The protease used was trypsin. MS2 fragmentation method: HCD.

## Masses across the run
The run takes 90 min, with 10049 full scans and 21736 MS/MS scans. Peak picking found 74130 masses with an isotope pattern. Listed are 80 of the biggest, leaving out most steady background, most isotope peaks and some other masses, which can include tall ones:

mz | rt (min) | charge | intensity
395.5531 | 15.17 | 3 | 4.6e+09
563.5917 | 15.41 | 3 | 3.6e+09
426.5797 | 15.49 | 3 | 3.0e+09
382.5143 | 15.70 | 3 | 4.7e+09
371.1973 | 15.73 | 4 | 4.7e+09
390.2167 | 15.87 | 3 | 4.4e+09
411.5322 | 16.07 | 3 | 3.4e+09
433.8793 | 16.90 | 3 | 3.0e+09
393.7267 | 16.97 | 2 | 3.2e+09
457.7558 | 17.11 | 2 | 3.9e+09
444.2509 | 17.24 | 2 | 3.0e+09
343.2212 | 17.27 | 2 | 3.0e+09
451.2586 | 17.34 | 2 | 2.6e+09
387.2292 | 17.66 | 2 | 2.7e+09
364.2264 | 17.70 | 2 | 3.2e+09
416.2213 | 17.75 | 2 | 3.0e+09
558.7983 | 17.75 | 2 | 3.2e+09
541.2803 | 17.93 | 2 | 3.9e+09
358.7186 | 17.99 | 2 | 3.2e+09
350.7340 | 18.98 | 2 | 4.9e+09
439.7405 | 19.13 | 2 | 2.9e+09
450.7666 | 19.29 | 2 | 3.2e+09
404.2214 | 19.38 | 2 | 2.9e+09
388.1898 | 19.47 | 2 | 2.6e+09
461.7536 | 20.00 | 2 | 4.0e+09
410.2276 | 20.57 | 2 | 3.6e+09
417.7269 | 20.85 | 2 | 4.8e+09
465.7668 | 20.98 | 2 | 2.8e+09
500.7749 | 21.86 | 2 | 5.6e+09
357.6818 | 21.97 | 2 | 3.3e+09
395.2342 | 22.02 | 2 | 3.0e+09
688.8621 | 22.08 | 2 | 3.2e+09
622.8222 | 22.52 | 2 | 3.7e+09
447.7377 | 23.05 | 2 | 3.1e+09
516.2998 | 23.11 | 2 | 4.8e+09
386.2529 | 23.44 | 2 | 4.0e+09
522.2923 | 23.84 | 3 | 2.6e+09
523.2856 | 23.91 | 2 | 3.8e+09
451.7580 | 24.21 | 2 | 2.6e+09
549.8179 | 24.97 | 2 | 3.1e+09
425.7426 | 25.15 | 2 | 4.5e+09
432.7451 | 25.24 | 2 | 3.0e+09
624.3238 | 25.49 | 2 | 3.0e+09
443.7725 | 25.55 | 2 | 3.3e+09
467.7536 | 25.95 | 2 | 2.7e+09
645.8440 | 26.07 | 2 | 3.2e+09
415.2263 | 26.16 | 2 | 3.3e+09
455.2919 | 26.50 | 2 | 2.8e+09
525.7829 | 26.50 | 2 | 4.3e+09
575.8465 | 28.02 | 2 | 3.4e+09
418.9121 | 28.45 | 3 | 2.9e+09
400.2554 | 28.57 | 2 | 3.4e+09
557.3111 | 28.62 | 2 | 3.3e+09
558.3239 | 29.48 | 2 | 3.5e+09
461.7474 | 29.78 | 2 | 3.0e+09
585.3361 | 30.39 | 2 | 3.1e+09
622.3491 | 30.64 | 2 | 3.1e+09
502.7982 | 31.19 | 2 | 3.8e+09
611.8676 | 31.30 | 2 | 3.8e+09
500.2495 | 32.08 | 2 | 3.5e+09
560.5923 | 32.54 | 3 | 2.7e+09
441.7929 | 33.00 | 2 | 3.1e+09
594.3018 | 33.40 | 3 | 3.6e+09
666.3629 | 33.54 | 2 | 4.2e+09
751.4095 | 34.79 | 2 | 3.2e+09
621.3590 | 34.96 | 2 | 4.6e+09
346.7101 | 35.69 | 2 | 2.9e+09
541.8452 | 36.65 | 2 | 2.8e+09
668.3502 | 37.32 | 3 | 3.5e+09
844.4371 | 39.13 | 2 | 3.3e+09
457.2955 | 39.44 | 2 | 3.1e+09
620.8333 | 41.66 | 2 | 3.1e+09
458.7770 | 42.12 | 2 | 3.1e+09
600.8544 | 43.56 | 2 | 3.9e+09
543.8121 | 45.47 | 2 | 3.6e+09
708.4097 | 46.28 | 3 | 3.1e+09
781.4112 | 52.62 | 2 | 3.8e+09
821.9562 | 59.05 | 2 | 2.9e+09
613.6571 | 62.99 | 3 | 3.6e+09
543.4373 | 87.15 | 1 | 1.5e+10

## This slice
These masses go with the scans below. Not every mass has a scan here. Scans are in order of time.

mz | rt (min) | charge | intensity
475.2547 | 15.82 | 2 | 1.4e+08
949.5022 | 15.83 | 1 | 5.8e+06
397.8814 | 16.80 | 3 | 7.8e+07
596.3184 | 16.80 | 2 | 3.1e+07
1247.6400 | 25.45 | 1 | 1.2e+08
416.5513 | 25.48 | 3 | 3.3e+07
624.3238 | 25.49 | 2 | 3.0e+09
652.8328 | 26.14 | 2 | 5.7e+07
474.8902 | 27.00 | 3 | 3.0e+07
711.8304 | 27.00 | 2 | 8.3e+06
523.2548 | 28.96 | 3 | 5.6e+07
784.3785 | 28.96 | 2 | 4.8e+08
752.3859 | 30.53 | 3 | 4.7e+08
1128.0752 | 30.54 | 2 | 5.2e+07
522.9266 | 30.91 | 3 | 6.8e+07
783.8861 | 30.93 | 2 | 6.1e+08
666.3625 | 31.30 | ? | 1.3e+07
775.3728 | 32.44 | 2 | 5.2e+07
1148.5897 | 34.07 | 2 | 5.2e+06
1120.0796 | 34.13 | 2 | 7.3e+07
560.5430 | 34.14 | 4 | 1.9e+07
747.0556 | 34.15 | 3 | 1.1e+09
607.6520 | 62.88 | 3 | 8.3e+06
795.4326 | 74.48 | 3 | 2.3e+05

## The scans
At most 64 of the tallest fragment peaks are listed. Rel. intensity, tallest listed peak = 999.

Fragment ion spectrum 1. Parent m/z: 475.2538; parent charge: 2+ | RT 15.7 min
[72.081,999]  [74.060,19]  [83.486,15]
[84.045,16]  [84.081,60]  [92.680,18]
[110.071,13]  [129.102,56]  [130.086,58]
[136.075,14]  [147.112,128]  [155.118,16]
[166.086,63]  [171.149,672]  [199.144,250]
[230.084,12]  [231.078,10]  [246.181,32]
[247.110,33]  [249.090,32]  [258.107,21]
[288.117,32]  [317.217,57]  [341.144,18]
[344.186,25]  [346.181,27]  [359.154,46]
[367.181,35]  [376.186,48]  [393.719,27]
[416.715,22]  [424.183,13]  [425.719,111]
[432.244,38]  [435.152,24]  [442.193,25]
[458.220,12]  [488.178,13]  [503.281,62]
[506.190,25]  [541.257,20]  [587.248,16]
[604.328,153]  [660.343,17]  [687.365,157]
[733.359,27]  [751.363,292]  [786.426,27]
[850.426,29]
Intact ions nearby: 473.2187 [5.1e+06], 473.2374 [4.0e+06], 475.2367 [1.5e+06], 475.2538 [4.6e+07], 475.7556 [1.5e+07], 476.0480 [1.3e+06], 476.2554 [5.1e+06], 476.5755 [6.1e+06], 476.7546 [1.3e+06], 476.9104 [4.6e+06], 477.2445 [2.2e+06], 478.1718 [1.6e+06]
Suggested sequence: VVM(ox)TADAVK
Probability: 0.99
Peak assignments:
* 72.081 = Imm-V
* 74.060 = Imm-T
* 84.081 = Imm-K-NH3
* 129.102 = y1-H2O
* 130.086 = y1-NH3
* 147.112 = y1
* 171.149 = a2
* 199.144 = b2
* 231.078 = M(ox)T-H2O internal
* 246.181 = y2
* 247.110 = VM(ox) internal
* 249.090 = M(ox)T internal
* 258.107 = ADA internal
* 288.117 = TAD internal
* 317.217 = y3
* 344.186 = y7-CH4SO²⁺
* 346.181 = b3
* 359.154 = TADA internal
* 367.181 = y7-H2O²⁺
* 376.186 = y7²⁺
* 393.719 = y8-CH4SO²⁺
* 416.715 = y8-H2O²⁺
* 425.719 = y8²⁺
* 432.244 = y4
* 435.152 = M(ox)TAD internal
* 503.281 = y5
* 604.328 = y6
* 687.365 = y7-CH4SO
* 733.359 = y7-H2O
* 751.363 = y7
* 850.426 = y8

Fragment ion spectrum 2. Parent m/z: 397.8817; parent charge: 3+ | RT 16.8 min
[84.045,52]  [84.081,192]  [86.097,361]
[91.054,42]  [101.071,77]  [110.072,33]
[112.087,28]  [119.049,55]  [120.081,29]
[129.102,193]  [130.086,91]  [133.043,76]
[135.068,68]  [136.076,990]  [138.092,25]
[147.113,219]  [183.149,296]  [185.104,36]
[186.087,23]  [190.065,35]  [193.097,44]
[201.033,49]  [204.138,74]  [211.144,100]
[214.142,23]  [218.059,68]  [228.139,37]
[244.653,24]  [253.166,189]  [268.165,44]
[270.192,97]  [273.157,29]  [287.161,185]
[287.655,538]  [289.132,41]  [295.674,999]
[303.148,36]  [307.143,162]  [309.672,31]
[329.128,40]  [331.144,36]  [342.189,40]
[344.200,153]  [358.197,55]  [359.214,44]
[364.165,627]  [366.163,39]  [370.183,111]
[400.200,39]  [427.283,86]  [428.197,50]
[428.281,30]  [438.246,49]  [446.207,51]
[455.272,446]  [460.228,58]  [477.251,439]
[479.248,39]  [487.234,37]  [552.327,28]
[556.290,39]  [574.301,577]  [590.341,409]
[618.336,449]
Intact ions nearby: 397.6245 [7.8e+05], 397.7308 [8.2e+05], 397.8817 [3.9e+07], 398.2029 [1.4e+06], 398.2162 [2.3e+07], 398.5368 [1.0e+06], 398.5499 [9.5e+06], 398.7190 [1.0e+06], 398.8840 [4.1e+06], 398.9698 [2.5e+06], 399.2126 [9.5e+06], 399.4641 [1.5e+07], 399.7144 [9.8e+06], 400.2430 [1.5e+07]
Suggested sequence: IRQGYPIGC(cam)K
Probability: 0.99
Peak assignments:
* 84.045 = Imm-Q-NH3
* 84.081 = Imm-K-NH3
* 86.097 = Imm-L/I
* 101.071 = Imm-Q
* 112.087 = Imm-R-NH3
* 129.102 = y1-H2O
* 130.086 = y1-NH3
* 133.043 = Imm-C(cam)
* 136.076 = Imm-Y
* 147.113 = y1
* 183.149 = PI-CO internal
* 186.087 = QG internal
* 190.065 = GC(cam)-CO internal
* 211.144 = PI internal
* 218.059 = GC(cam) internal
* 228.139 = b4²⁺
* 253.166 = b2-NH3
* 268.165 = PIG internal
* 270.192 = b2
* 287.655 = y5²⁺
* 289.132 = y2-H2O
* 307.143 = y2
* 309.672 = b5²⁺
* 331.144 = IGC(cam) internal
* 342.189 = RQG internal
* 358.197 = b6²⁺
* 364.165 = y3
* 428.197 = PIGC(cam) internal
* 438.246 = b4-NH3
* 455.272 = b4
* 477.251 = y4
* 574.301 = y5
* 590.341 = a5
* 618.336 = b5

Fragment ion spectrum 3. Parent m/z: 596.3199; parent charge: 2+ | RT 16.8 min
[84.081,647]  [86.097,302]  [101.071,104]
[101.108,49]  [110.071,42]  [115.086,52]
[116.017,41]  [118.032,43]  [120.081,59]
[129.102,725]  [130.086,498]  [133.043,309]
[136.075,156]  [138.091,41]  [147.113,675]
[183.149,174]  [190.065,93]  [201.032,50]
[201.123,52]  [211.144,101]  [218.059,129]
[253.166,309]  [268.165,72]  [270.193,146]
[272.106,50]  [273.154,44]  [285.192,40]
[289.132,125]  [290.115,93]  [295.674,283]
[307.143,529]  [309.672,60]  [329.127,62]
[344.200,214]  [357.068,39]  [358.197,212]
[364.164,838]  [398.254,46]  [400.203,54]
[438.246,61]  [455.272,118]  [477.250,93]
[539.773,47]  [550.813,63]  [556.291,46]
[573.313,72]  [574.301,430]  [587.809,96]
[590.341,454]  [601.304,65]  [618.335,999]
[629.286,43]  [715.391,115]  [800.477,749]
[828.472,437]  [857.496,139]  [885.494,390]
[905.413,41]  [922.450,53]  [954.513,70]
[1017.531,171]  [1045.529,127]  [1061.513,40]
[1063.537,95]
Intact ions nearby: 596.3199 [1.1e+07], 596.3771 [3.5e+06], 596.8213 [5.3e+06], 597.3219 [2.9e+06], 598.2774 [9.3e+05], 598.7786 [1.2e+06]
Same neutral mass as scan 2, at another charge and at about the same time. Recurring here: that scan's b5, b5²⁺, b6²⁺, y1, y2, y3, y4 and y5.
Suggested sequence: IRQGYPIGC(cam)K
Probability: 0.99
Peak assignments:
* 84.081 = Imm-K-NH3
* 86.097 = Imm-L/I
* 101.071 = Imm-Q
* 101.108 = Imm-K
* 129.102 = y1-H2O
* 130.086 = y1-NH3
* 133.043 = Imm-C(cam)
* 136.075 = Imm-Y
* 147.113 = y1
* 183.149 = PI-CO internal
* 190.065 = GC(cam)-CO internal
* 211.144 = PI internal
* 218.059 = GC(cam) internal
* 253.166 = b2-NH3
* 268.165 = PIG internal
* 270.193 = b2
* 289.132 = y2-H2O
* 290.115 = y2-NH3
* 307.143 = y2
* 309.672 = b5²⁺
* 358.197 = b6²⁺
* 364.164 = y3
* 398.254 = b3
* 438.246 = b4-NH3
* 455.272 = b4
* 477.250 = y4
* 539.773 = y9²⁺
* 574.301 = y5
* 587.809 = precursor-NH3²⁺
* 590.341 = a5
* 601.304 = b5-NH3
* 618.335 = b5
* 715.391 = b6
* 800.477 = a7
* 828.472 = b7
* 857.496 = a8
* 885.494 = b8
* 905.413 = y8-NH3
* 922.450 = y8
* 1017.531 = a9
* 1045.529 = b9
* 1061.513 = y9-NH3

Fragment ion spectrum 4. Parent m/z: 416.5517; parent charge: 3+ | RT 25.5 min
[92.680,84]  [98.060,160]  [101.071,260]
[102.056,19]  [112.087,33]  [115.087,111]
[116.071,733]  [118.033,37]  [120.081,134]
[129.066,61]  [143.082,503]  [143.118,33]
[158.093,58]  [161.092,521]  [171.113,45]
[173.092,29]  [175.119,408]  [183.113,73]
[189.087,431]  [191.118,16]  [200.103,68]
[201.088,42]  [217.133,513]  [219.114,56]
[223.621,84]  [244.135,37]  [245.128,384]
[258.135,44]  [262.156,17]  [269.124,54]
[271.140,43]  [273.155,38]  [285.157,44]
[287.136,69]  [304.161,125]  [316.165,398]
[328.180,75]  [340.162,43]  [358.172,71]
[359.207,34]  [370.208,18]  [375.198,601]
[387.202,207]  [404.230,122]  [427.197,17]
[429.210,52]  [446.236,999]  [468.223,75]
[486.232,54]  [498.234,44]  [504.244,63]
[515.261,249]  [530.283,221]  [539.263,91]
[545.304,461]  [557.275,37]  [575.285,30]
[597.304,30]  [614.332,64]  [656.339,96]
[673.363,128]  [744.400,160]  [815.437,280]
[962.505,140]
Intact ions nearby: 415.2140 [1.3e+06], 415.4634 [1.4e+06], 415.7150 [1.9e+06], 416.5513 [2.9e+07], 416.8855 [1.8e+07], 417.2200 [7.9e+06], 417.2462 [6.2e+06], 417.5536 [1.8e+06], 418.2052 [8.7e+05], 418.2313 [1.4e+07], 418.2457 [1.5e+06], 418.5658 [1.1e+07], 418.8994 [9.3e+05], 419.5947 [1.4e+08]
Suggested sequence: STPFAAQVAAER
Probability: 0.99
Peak assignments:
* 101.071 = Imm-Q
* 102.056 = Imm-E
* 112.087 = Imm-R-NH3
* 115.087 = AA-CO internal
* 120.081 = Imm-F
* 143.082 = AA internal
* 143.118 = VA-CO internal
* 158.093 = y1-NH3
* 161.092 = a2
* 171.113 = VA internal
* 173.092 = AE-CO internal
* 175.119 = y1
* 189.087 = b2
* 191.118 = FA-CO internal
* 200.103 = AQ internal
* 201.088 = AE internal
* 217.133 = PF-CO internal
* 219.114 = FA internal
* 223.621 = y4²⁺
* 245.128 = PF internal
* 271.140 = AAQ internal
* 273.155 = y5²⁺
* 287.136 = y2-NH3
* 304.161 = y2
* 316.165 = PFA internal
* 328.180 = y6-H2O²⁺
* 358.172 = y3-NH3
* 370.208 = AAQV internal
* 375.198 = y3
* 387.202 = PFAA internal
* 429.210 = y4-NH3
* 446.236 = y4
* 486.232 = b5-H2O
* 504.244 = b5
* 515.261 = PFAAQ internal
* 530.283 = y10²⁺
* 545.304 = y5
* 557.275 = b6-H2O
* 575.285 = b6
* 614.332 = PFAAQV internal
* 656.339 = y6-NH3
* 673.363 = y6
* 744.400 = y7
* 815.437 = y8
* 962.505 = y9

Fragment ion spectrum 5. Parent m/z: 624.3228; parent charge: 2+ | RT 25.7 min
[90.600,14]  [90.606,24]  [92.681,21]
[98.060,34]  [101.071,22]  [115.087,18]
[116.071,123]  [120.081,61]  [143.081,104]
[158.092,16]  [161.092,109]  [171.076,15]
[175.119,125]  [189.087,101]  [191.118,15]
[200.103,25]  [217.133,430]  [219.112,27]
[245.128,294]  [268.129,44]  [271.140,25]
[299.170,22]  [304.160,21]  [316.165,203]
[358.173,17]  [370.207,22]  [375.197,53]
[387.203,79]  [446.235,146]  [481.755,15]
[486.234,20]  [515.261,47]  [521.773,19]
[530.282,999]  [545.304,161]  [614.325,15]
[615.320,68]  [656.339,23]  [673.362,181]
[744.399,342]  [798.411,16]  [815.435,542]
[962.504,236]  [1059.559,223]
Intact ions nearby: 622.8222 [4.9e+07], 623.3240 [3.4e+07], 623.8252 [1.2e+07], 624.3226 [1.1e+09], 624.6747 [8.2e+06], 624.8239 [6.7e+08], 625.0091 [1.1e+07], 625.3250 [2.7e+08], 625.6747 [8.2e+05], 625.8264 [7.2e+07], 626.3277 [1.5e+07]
The same neutral mass as scan 4, at another charge and at about the same time. Recurring here: scan 4's y3, y4, y5, y6, y7, y8, y9 and y10²⁺.
Suggested sequence: STPFAAQVAAER
Probability: 0.99
Peak assignments:
* 101.071 = Imm-Q
* 115.087 = AA-CO internal
* 120.081 = Imm-F
* 143.081 = AA internal
* 158.092 = y1-NH3
* 161.092 = a2
* 171.076 = b2-H2O
* 175.119 = y1
* 189.087 = b2
* 191.118 = FA-CO internal
* 200.103 = AQ internal
* 217.133 = PF-CO internal
* 219.112 = FA internal
* 245.128 = PF internal
* 268.129 = b3-H2O
* 271.140 = AAQ internal
* 299.170 = AQV internal
* 304.160 = y2
* 316.165 = PFA internal
* 358.173 = y3-NH3
* 370.207 = AAQV internal
* 375.197 = y3
* 387.203 = PFAA internal
* 446.235 = y4
* 481.755 = y9²⁺
* 486.234 = b5-H2O
* 515.261 = PFAAQ internal
* 521.773 = y10-NH3²⁺
* 530.282 = y10²⁺
* 545.304 = y5
* 614.325 = PFAAQV internal
* 615.320 = precursor-H2O²⁺
* 656.339 = y6-NH3
* 673.362 = y6
* 744.399 = y7
* 798.411 = y8-NH3
* 815.435 = y8
* 962.504 = y9
* 1059.559 = y10

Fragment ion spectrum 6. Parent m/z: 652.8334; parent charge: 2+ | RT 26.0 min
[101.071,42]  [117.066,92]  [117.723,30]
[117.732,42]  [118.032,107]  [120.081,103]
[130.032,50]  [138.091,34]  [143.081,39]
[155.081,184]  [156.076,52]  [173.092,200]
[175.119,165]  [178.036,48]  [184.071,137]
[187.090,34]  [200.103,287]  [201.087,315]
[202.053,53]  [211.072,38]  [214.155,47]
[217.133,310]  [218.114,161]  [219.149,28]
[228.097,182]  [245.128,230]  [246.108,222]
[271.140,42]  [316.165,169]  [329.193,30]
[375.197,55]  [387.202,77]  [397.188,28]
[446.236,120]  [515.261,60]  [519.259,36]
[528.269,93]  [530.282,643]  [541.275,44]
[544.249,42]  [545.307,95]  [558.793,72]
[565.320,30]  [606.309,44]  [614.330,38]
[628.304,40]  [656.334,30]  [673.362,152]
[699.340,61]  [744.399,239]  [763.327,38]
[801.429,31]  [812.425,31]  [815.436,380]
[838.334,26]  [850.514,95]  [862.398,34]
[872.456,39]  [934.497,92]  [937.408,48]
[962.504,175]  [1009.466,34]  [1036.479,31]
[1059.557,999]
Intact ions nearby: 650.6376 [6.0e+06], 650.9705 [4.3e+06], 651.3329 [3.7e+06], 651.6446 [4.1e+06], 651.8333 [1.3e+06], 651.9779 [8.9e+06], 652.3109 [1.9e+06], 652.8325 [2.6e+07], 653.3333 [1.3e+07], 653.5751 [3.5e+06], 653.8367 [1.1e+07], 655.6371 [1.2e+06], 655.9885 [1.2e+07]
Suggested sequence: no confident match

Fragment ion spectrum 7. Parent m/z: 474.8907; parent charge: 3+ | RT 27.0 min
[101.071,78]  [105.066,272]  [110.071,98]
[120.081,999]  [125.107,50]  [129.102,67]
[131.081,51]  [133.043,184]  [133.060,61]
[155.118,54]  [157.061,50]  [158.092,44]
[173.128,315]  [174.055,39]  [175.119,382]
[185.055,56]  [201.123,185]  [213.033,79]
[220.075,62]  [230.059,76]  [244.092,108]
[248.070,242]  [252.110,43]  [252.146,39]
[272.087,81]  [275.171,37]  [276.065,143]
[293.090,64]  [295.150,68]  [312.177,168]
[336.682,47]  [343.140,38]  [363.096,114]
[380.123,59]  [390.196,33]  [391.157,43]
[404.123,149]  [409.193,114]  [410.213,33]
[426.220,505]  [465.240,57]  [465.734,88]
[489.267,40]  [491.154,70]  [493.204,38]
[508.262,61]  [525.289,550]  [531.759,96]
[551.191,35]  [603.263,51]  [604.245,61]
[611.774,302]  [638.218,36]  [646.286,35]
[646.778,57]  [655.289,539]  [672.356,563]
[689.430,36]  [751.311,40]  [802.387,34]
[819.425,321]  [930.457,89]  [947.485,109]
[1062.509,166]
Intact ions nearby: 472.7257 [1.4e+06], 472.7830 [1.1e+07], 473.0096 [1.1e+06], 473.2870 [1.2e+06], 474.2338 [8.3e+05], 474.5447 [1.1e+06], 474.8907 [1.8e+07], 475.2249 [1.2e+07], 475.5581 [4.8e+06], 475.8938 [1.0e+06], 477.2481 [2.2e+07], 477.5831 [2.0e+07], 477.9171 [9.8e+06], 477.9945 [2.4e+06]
Suggested sequence: LSC(cam)DQFFVNHR
Probability: 0.99
Peak assignments:
* 101.071 = Imm-Q
* 110.071 = Imm-H
* 120.081 = Imm-F
* 133.043 = Imm-C(cam)
* 158.092 = y1-NH3
* 173.128 = a2
* 175.119 = y1
* 201.123 = b2
* 220.075 = SC(cam)-CO internal
* 230.059 = SC(cam)-H2O internal
* 244.092 = DQ internal
* 248.070 = SC(cam) internal
* 252.110 = NH internal
* 276.065 = C(cam)D internal
* 295.150 = y2-NH3
* 312.177 = y2
* 336.682 = y5²⁺
* 343.140 = b3-H2O
* 363.096 = SC(cam)D internal
* 404.123 = C(cam)DQ internal
* 409.193 = y3-NH3
* 410.213 = y6²⁺
* 426.220 = y3
* 465.734 = y7-NH3²⁺
* 491.154 = SC(cam)DQ internal
* 508.262 = y4-NH3
* 525.289 = y4
* 531.759 = y8²⁺
* 551.191 = C(cam)DQF internal
* 603.263 = y9-NH3²⁺
* 604.245 = b5
* 611.774 = y9²⁺
* 646.286 = y10-H2O²⁺
* 646.778 = y10-NH3²⁺
* 655.289 = y10²⁺
* 672.356 = y5
* 751.311 = b6
* 819.425 = y6
* 930.457 = y7-NH3
* 947.485 = y7
* 1062.509 = y8

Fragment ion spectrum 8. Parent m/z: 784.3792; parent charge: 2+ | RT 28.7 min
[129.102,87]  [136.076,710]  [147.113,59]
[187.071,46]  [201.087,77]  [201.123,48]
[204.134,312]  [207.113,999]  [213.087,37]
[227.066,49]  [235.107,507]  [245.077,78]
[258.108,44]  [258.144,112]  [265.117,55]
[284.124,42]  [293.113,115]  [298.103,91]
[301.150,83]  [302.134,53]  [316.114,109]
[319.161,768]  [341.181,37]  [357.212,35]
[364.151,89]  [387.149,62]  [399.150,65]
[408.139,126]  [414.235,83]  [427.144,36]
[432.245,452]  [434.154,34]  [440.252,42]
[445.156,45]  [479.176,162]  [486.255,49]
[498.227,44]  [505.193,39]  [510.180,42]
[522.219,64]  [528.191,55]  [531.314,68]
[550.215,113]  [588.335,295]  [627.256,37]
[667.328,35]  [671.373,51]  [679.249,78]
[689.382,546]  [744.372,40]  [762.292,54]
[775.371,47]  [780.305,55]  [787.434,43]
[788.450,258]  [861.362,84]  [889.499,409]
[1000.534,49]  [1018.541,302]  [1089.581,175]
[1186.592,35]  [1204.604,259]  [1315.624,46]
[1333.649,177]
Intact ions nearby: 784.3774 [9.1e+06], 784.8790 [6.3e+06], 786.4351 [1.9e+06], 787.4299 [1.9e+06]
Suggested sequence: AYEDAETVTGVIN(deam)GK
Probability: 0.99
Peak assignments:
* 129.102 = y1-H2O
* 136.076 = Imm-Y
* 147.113 = y1
* 187.071 = DA internal
* 201.087 = AE internal
* 201.123 = TV internal
* 204.134 = y2
* 207.113 = a2
* 227.066 = ED-H2O internal
* 235.107 = b2
* 245.077 = ED internal
* 258.144 = VTG internal
* 265.117 = YE-CO internal
* 293.113 = YE internal
* 298.103 = EDA-H2O internal
* 301.150 = y3-H2O
* 302.134 = y3-NH3
* 316.114 = EDA internal
* 319.161 = y3
* 357.212 = VTGV internal
* 364.151 = b3
* 408.139 = YED internal
* 414.235 = y4-H2O
* 432.245 = y4
* 445.156 = EDAE internal
* 479.176 = b4
* 522.219 = a5
* 531.314 = y5
* 550.215 = b5
* 588.335 = y6
* 667.328 = y13²⁺
* 671.373 = y7-H2O
* 689.382 = y7
* 762.292 = b7-H2O
* 775.371 = precursor-H2O²⁺
* 780.305 = b7
* 788.450 = y8
* 861.362 = b8-H2O
* 889.499 = y9
* 1000.534 = y10-H2O
* 1018.541 = y10
* 1089.581 = y11
* 1186.592 = y12-H2O
* 1204.604 = y12
* 1333.649 = y13

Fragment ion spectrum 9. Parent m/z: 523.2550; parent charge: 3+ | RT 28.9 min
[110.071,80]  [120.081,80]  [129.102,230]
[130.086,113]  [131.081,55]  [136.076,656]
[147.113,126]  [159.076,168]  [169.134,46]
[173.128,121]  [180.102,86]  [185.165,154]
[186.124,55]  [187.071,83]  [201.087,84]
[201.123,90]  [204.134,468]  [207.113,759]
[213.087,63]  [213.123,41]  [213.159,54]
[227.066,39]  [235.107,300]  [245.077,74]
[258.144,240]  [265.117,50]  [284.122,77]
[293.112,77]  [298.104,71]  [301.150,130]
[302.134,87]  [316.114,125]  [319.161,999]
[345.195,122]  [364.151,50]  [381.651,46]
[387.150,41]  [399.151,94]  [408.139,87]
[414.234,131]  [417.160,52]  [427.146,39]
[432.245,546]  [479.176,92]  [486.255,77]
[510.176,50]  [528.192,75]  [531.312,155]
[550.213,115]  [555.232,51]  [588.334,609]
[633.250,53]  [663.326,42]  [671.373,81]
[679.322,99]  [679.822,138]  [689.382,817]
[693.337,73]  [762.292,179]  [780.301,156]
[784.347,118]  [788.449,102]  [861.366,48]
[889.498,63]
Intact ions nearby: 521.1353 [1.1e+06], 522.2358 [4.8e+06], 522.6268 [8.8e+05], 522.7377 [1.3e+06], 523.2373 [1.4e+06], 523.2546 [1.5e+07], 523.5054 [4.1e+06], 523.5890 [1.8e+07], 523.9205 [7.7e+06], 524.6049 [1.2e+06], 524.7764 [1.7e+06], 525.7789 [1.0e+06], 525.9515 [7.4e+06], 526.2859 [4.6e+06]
The same neutral mass as scan 8, at another charge and at about the same time. Recurring here: scan 8's y2, y3, y4, y5, y6, y7, y8 and y9.
Suggested sequence: AYEDAETVTGVIN(deam)GK
Probability: 0.99
Peak assignments:
* 129.102 = y1-H2O
* 130.086 = y1-NH3
* 131.081 = TG-CO internal
* 136.076 = Imm-Y
* 147.113 = y1
* 159.076 = TG internal
* 173.128 = TV-CO internal
* 185.165 = VI-CO internal
* 186.124 = y2-H2O
* 187.071 = DA internal
* 201.087 = AE internal
* 201.123 = TV internal
* 204.134 = y2
* 207.113 = a2
* 213.159 = VI internal
* 227.066 = ED-H2O internal
* 235.107 = b2
* 245.077 = ED internal
* 258.144 = VTG internal
* 265.117 = YE-CO internal
* 293.112 = YE internal
* 298.104 = EDA-H2O internal
* 301.150 = y3-H2O
* 302.134 = y3-NH3
* 316.114 = EDA internal
* 319.161 = y3
* 345.195 = y7²⁺
* 364.151 = b3
* 408.139 = YED internal
* 414.234 = y4-H2O
* 417.160 = DAET internal
* 432.245 = y4
* 479.176 = b4
* 531.312 = y5
* 550.213 = b5
* 588.334 = y6
* 671.373 = y7-H2O
* 689.382 = y7
* 762.292 = b7-H2O
* 780.301 = b7
* 788.449 = y8
* 861.366 = b8-H2O
* 889.498 = y9

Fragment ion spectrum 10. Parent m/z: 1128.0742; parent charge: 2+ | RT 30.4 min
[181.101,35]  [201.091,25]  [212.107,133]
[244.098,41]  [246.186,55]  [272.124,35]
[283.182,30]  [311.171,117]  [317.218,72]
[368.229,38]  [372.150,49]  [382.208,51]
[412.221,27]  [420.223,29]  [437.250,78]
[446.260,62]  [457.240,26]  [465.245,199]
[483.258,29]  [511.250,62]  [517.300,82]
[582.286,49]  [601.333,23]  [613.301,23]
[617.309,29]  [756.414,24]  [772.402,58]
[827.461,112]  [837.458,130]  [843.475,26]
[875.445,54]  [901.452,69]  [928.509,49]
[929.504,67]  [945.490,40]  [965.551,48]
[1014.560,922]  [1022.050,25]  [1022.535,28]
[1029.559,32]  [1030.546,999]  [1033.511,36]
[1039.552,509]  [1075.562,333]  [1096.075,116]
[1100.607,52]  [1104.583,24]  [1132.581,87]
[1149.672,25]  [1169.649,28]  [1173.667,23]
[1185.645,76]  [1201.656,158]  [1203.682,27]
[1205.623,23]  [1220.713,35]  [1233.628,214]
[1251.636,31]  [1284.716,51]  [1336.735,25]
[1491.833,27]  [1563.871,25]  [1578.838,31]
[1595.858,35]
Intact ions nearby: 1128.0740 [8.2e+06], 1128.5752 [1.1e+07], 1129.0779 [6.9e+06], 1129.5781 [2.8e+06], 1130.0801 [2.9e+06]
Suggested sequence: AGDQIQSGVDAAIKPGNTLPM(ox)R
Probability: 0.85
Peak assignments:
* 244.098 = b3
* 372.150 = b4
* 613.301 = b6
* 837.458 = y8-CH4SO
* 901.452 = y8
* 1029.559 = y9
* 1220.713 = y12-CH4SO
* 1284.716 = y12
* 1491.833 = y15-CH4SO

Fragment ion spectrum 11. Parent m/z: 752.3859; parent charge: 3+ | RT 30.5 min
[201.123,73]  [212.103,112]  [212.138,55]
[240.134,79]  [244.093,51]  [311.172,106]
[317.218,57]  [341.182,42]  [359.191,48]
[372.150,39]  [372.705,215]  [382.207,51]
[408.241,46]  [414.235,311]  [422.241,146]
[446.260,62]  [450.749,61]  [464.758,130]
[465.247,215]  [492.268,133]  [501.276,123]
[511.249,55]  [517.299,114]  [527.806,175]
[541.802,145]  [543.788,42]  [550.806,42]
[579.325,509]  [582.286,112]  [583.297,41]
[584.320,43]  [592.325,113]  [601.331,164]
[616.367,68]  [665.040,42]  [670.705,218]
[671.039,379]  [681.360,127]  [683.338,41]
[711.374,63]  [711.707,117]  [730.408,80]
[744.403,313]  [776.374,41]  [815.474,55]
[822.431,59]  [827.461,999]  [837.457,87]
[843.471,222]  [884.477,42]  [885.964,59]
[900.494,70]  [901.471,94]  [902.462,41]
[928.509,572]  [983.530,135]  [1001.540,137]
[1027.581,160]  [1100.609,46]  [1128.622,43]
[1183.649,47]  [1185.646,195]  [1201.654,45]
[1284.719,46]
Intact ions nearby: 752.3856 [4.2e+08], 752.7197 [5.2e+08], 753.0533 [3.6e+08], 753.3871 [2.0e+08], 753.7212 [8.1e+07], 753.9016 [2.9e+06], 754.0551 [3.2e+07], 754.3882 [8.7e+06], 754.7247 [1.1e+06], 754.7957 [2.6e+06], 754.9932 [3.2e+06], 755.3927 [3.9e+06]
Suggested sequence: AGDQIQSGVDAAIKP(ox)GNTLPMR
Probability: 0.25
Other candidates: AGDQIQSGVDAAIKPGNTLPM(ox)R (0.10)
The site of the modification is ambiguous.
Peak assignments (first sequence):
* 244.093 = b3
* 372.150 = b4
* 885.964 = y17²⁺
* 901.471 = y8
* 1284.719 = y12

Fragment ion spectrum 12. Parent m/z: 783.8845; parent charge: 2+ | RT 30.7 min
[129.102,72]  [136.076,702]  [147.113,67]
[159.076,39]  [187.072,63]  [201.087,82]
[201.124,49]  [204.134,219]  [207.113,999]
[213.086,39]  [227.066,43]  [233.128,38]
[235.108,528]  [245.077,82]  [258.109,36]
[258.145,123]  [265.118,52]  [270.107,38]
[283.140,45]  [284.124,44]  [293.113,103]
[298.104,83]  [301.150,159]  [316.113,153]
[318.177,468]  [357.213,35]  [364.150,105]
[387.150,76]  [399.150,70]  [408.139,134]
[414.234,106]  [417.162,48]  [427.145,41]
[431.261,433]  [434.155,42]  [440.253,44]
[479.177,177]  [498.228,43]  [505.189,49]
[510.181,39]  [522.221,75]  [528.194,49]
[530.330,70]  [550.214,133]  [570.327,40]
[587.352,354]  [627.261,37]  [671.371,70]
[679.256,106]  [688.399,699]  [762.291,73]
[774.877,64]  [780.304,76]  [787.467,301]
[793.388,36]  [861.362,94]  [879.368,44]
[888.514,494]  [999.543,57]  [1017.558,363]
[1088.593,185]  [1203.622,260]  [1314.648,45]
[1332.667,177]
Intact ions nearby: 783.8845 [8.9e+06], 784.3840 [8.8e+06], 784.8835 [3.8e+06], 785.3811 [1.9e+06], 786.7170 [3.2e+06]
Against scan 9, this peptide measures about 0.99 Da lighter. Shared peaks include that scan's b2, b3, b4, b5, b7, y1 and y2. Moved by the same mass: that scan's y3 to 318.177, y4 to 431.261, y5 to 530.330, y6 to 587.352, y7 to 688.399.
Suggested sequence: AYEDAETVTGVINGK
Probability: 0.99
Peak assignments:
* 129.102 = y1-H2O
* 136.076 = Imm-Y
* 147.113 = y1
* 159.076 = TG internal
* 187.072 = DA internal
* 201.087 = AE internal
* 201.124 = TV internal
* 204.134 = y2
* 207.113 = a2
* 227.066 = ED-H2O internal
* 235.108 = b2
* 245.077 = ED internal
* 258.145 = VTG internal
* 265.118 = YE-CO internal
* 293.113 = YE internal
* 298.104 = EDA-H2O internal
* 301.150 = y3-NH3
* 316.113 = EDA internal
* 318.177 = y3
* 357.213 = VTGV internal
* 364.150 = b3
* 408.139 = YED internal
* 414.234 = y4-NH3
* 417.162 = DAET internal
* 431.261 = y4
* 479.177 = b4
* 522.221 = a5
* 530.330 = y5
* 550.214 = b5
* 570.327 = y6-NH3
* 587.352 = y6
* 671.371 = y7-NH3
* 679.256 = b6
* 688.399 = y7
* 762.291 = b7-H2O
* 774.877 = precursor-H2O²⁺
* 780.304 = b7
* 787.467 = y8
* 861.362 = b8-H2O
* 879.368 = b8
* 888.514 = y9
* 999.543 = y10-H2O
* 1017.558 = y10
* 1088.593 = y11
* 1203.622 = y12
* 1314.648 = y13-H2O
* 1332.667 = y13

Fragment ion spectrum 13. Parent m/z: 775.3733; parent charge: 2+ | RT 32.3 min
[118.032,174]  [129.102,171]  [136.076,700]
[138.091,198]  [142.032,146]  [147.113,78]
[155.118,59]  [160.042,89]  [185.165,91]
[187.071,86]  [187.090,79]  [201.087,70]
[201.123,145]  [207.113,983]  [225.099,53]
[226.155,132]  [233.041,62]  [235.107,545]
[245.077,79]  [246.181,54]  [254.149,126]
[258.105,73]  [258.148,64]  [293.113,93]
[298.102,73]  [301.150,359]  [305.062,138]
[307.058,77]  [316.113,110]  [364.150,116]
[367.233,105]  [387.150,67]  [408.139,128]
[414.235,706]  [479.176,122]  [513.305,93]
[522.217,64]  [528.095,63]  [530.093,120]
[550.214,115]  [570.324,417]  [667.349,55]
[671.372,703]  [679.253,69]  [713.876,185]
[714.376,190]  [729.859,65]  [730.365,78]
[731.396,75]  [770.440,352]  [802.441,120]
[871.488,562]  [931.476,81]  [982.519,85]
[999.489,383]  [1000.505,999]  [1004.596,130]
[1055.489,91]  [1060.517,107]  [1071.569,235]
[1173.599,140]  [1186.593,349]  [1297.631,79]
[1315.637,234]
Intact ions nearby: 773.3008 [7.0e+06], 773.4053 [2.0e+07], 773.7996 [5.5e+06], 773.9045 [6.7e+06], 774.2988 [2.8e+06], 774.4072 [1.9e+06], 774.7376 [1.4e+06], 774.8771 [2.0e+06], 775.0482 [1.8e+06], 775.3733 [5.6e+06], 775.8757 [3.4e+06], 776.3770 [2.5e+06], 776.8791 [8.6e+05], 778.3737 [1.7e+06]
Against scan 12, this peptide measures about 17.02 Da lighter. Recurring here: that scan's b2, b3, b4, b5, b6 and y1. Moved by the same mass: scan 12's y3 to 301.150, y4 to 414.235, y5 to 513.305, y6 to 570.324, y7 to 671.372.
Suggested sequence: AYEDAETVTGVIN(-nh3)GK
Probability: 0.75
Peak assignments:
* 129.102 = y1-H2O
* 136.076 = Imm-Y
* 147.113 = y1
* 187.071 = DA internal
* 201.087 = AE internal
* 201.123 = TV internal
* 207.113 = a2
* 235.107 = b2
* 245.077 = ED internal
* 293.113 = YE internal
* 298.102 = EDA-H2O internal
* 301.150 = y3
* 316.113 = EDA internal
* 364.150 = b3
* 408.139 = YED internal
* 414.235 = y4
* 479.176 = b4
* 513.305 = y5
* 522.217 = a5
* 550.214 = b5
* 570.324 = y6
* 671.372 = y7
* 679.253 = b6
* 770.440 = y8
* 871.488 = y9
* 982.519 = y10-H2O
* 1071.569 = y11
* 1186.593 = y12
* 1297.631 = y13-H2O
* 1315.637 = y13

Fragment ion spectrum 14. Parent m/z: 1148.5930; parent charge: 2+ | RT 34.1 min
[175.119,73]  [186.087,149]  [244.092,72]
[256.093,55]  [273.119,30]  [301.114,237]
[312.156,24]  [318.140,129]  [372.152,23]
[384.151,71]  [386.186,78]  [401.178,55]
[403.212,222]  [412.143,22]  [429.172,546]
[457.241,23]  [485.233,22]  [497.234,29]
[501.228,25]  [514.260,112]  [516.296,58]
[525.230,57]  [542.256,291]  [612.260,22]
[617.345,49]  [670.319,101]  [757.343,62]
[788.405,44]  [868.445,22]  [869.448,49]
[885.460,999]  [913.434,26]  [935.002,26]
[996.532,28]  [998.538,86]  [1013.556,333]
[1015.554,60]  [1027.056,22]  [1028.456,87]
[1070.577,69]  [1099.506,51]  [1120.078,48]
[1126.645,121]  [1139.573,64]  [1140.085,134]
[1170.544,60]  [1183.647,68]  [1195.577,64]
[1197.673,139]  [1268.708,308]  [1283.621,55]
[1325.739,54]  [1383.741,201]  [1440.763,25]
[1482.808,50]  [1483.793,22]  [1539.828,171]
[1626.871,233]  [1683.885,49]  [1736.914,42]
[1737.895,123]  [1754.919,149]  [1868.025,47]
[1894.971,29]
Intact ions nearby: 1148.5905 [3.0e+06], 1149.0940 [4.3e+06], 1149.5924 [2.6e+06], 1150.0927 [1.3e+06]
Suggested sequence: (cam)-AGDQIQSGVDAAIKPGNTLPMR
Probability: 0.70
Peak assignments:
* 175.119 = y1
* 186.087 = b2
* 244.092 = DQ internal
* 273.119 = a3
* 301.114 = b3
* 386.186 = y3-NH3
* 401.178 = a4
* 403.212 = y3
* 412.143 = b4-NH3
* 429.172 = b4
* 457.241 = QIQS internal
* 485.233 = DQIQ internal
* 514.260 = a5
* 516.296 = y4
* 525.230 = b5-NH3
* 542.256 = b5
* 617.345 = y5
* 670.319 = b6
* 757.343 = b7
* 788.405 = y7
* 869.448 = y17-NH3²⁺
* 885.460 = y8
* 913.434 = b9
* 996.532 = y9-NH3
* 998.538 = y19²⁺
* 1013.556 = y9
* 1028.456 = b10
* 1099.506 = b11
* 1126.645 = y10
* 1139.573 = precursor-H2O²⁺
* 1140.085 = precursor-NH3²⁺
* 1170.544 = b12
* 1197.673 = y11
* 1268.708 = y12
* 1283.621 = b13
* 1383.741 = y13
* 1482.808 = y14
* 1539.828 = y15
* 1626.871 = y16
* 1736.914 = y17-H2O
* 1737.895 = y17-NH3
* 1754.919 = y17

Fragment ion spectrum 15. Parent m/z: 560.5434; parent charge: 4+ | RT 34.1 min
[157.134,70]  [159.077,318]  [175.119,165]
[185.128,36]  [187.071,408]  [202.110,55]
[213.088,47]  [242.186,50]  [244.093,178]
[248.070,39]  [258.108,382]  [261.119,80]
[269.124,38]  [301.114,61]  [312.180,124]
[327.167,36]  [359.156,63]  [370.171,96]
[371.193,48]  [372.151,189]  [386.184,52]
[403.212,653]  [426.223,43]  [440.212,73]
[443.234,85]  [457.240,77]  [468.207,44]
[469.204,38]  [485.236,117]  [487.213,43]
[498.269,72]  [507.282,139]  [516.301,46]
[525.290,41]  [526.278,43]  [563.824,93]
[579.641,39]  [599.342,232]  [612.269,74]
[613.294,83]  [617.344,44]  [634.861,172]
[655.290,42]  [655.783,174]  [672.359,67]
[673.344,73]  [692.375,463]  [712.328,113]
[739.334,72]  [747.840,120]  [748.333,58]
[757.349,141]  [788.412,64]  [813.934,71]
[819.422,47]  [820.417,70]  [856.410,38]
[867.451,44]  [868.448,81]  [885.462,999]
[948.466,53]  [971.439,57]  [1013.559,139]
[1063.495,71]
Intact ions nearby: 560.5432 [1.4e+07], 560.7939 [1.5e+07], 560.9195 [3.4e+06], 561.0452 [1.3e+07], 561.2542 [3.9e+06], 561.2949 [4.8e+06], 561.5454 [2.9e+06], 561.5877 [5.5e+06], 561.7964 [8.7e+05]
Relative to scan 10, this peptide measures about 15.99 Da lighter. The peaks in common include that scan's b3, b4 and b6. Shifted by that mass: that scan's y8 to 885.462, y9 to 1013.559.
Suggested sequence: AGDQIQSGVDAAIKPGNTLPMR
Probability: 0.99
Peak assignments:
* 157.134 = AI-CO internal
* 159.077 = DA-CO internal
* 175.119 = y1
* 185.128 = AI internal
* 187.071 = DA internal
* 202.110 = y3²⁺
* 242.186 = IK internal
* 244.093 = b3
* 258.108 = DAA internal
* 269.124 = PGN internal
* 301.114 = GDQ internal
* 359.156 = SGVD internal
* 370.171 = PGNT internal
* 371.193 = DAAI internal
* 372.151 = b4
* 386.184 = y3-NH3
* 403.212 = y3
* 443.234 = y8²⁺
* 457.240 = a5
* 468.207 = b5-NH3
* 485.236 = b5
* 507.282 = y9²⁺
* 516.301 = y4
* 563.824 = y10²⁺
* 599.342 = y11²⁺
* 613.294 = b6
* 617.344 = y5
* 634.861 = y12²⁺
* 692.375 = y13²⁺
* 739.334 = b8-H2O
* 757.349 = b8
* 788.412 = y7
* 813.934 = y16²⁺
* 856.410 = b9
* 867.451 = y8-H2O
* 885.462 = y8
* 971.439 = b10
* 1013.559 = y9

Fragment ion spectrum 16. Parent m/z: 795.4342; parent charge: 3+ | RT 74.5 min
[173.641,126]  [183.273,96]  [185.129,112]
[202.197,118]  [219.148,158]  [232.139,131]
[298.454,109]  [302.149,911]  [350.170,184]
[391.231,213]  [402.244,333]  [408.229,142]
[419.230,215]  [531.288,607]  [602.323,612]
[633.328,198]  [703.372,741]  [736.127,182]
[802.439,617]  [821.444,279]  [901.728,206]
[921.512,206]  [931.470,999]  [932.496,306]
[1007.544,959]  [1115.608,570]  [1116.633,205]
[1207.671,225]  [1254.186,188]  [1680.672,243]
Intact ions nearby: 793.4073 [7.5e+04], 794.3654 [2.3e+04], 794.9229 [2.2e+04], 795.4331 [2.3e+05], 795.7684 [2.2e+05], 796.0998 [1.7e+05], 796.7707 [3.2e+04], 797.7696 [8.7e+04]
Suggested sequence: ATFVVDPQGIIQAIEVTAEGIGR
Probability: 0.90
Peak assignments:
* 185.129 = AI internal
* 232.139 = y2
* 302.149 = b3-H2O
* 391.231 = a4
* 402.244 = y4
* 419.230 = b4
* 531.288 = y5
* 602.323 = y6
* 633.328 = b6
* 703.372 = y7
* 802.439 = y8
* 931.470 = y9
* 1115.608 = y11

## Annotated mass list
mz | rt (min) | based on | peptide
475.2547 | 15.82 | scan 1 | VVM(ox)TADAVK
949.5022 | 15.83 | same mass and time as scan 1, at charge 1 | VVM(ox)TADAVK
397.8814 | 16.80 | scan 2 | IRQGYPIGC(cam)K
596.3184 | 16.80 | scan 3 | IRQGYPIGC(cam)K
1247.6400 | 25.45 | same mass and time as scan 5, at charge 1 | STPFAAQVAAER
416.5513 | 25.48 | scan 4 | STPFAAQVAAER
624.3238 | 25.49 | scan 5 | STPFAAQVAAER
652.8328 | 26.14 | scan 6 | unknown
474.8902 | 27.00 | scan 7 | LSC(cam)DQFFVNHR
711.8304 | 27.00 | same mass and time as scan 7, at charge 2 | LSC(cam)DQFFVNHR
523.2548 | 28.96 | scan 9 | AYEDAETVTGVIN(deam)GK
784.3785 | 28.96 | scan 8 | AYEDAETVTGVIN(deam)GK
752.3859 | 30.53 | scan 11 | AGDQIQSGVDAAIKP(ox)GNTLPMR (only a guess)
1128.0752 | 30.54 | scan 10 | AGDQIQSGVDAAIKPGNTLPM(ox)R
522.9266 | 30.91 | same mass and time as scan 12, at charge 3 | AYEDAETVTGVINGK
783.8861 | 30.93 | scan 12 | AYEDAETVTGVINGK
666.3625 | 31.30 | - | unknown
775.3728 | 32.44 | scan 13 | AYEDAETVTGVIN(-nh3)GK (uncertain)
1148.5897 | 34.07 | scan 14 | (cam)-AGDQIQSGVDAAIKPGNTLPMR (uncertain)
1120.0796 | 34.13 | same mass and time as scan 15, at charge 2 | AGDQIQSGVDAAIKPGNTLPMR
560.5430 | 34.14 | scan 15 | AGDQIQSGVDAAIKPGNTLPMR
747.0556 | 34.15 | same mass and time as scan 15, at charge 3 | AGDQIQSGVDAAIKPGNTLPMR
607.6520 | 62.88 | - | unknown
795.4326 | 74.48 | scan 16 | ATFVVDPQGIIQAIEVTAEGIGR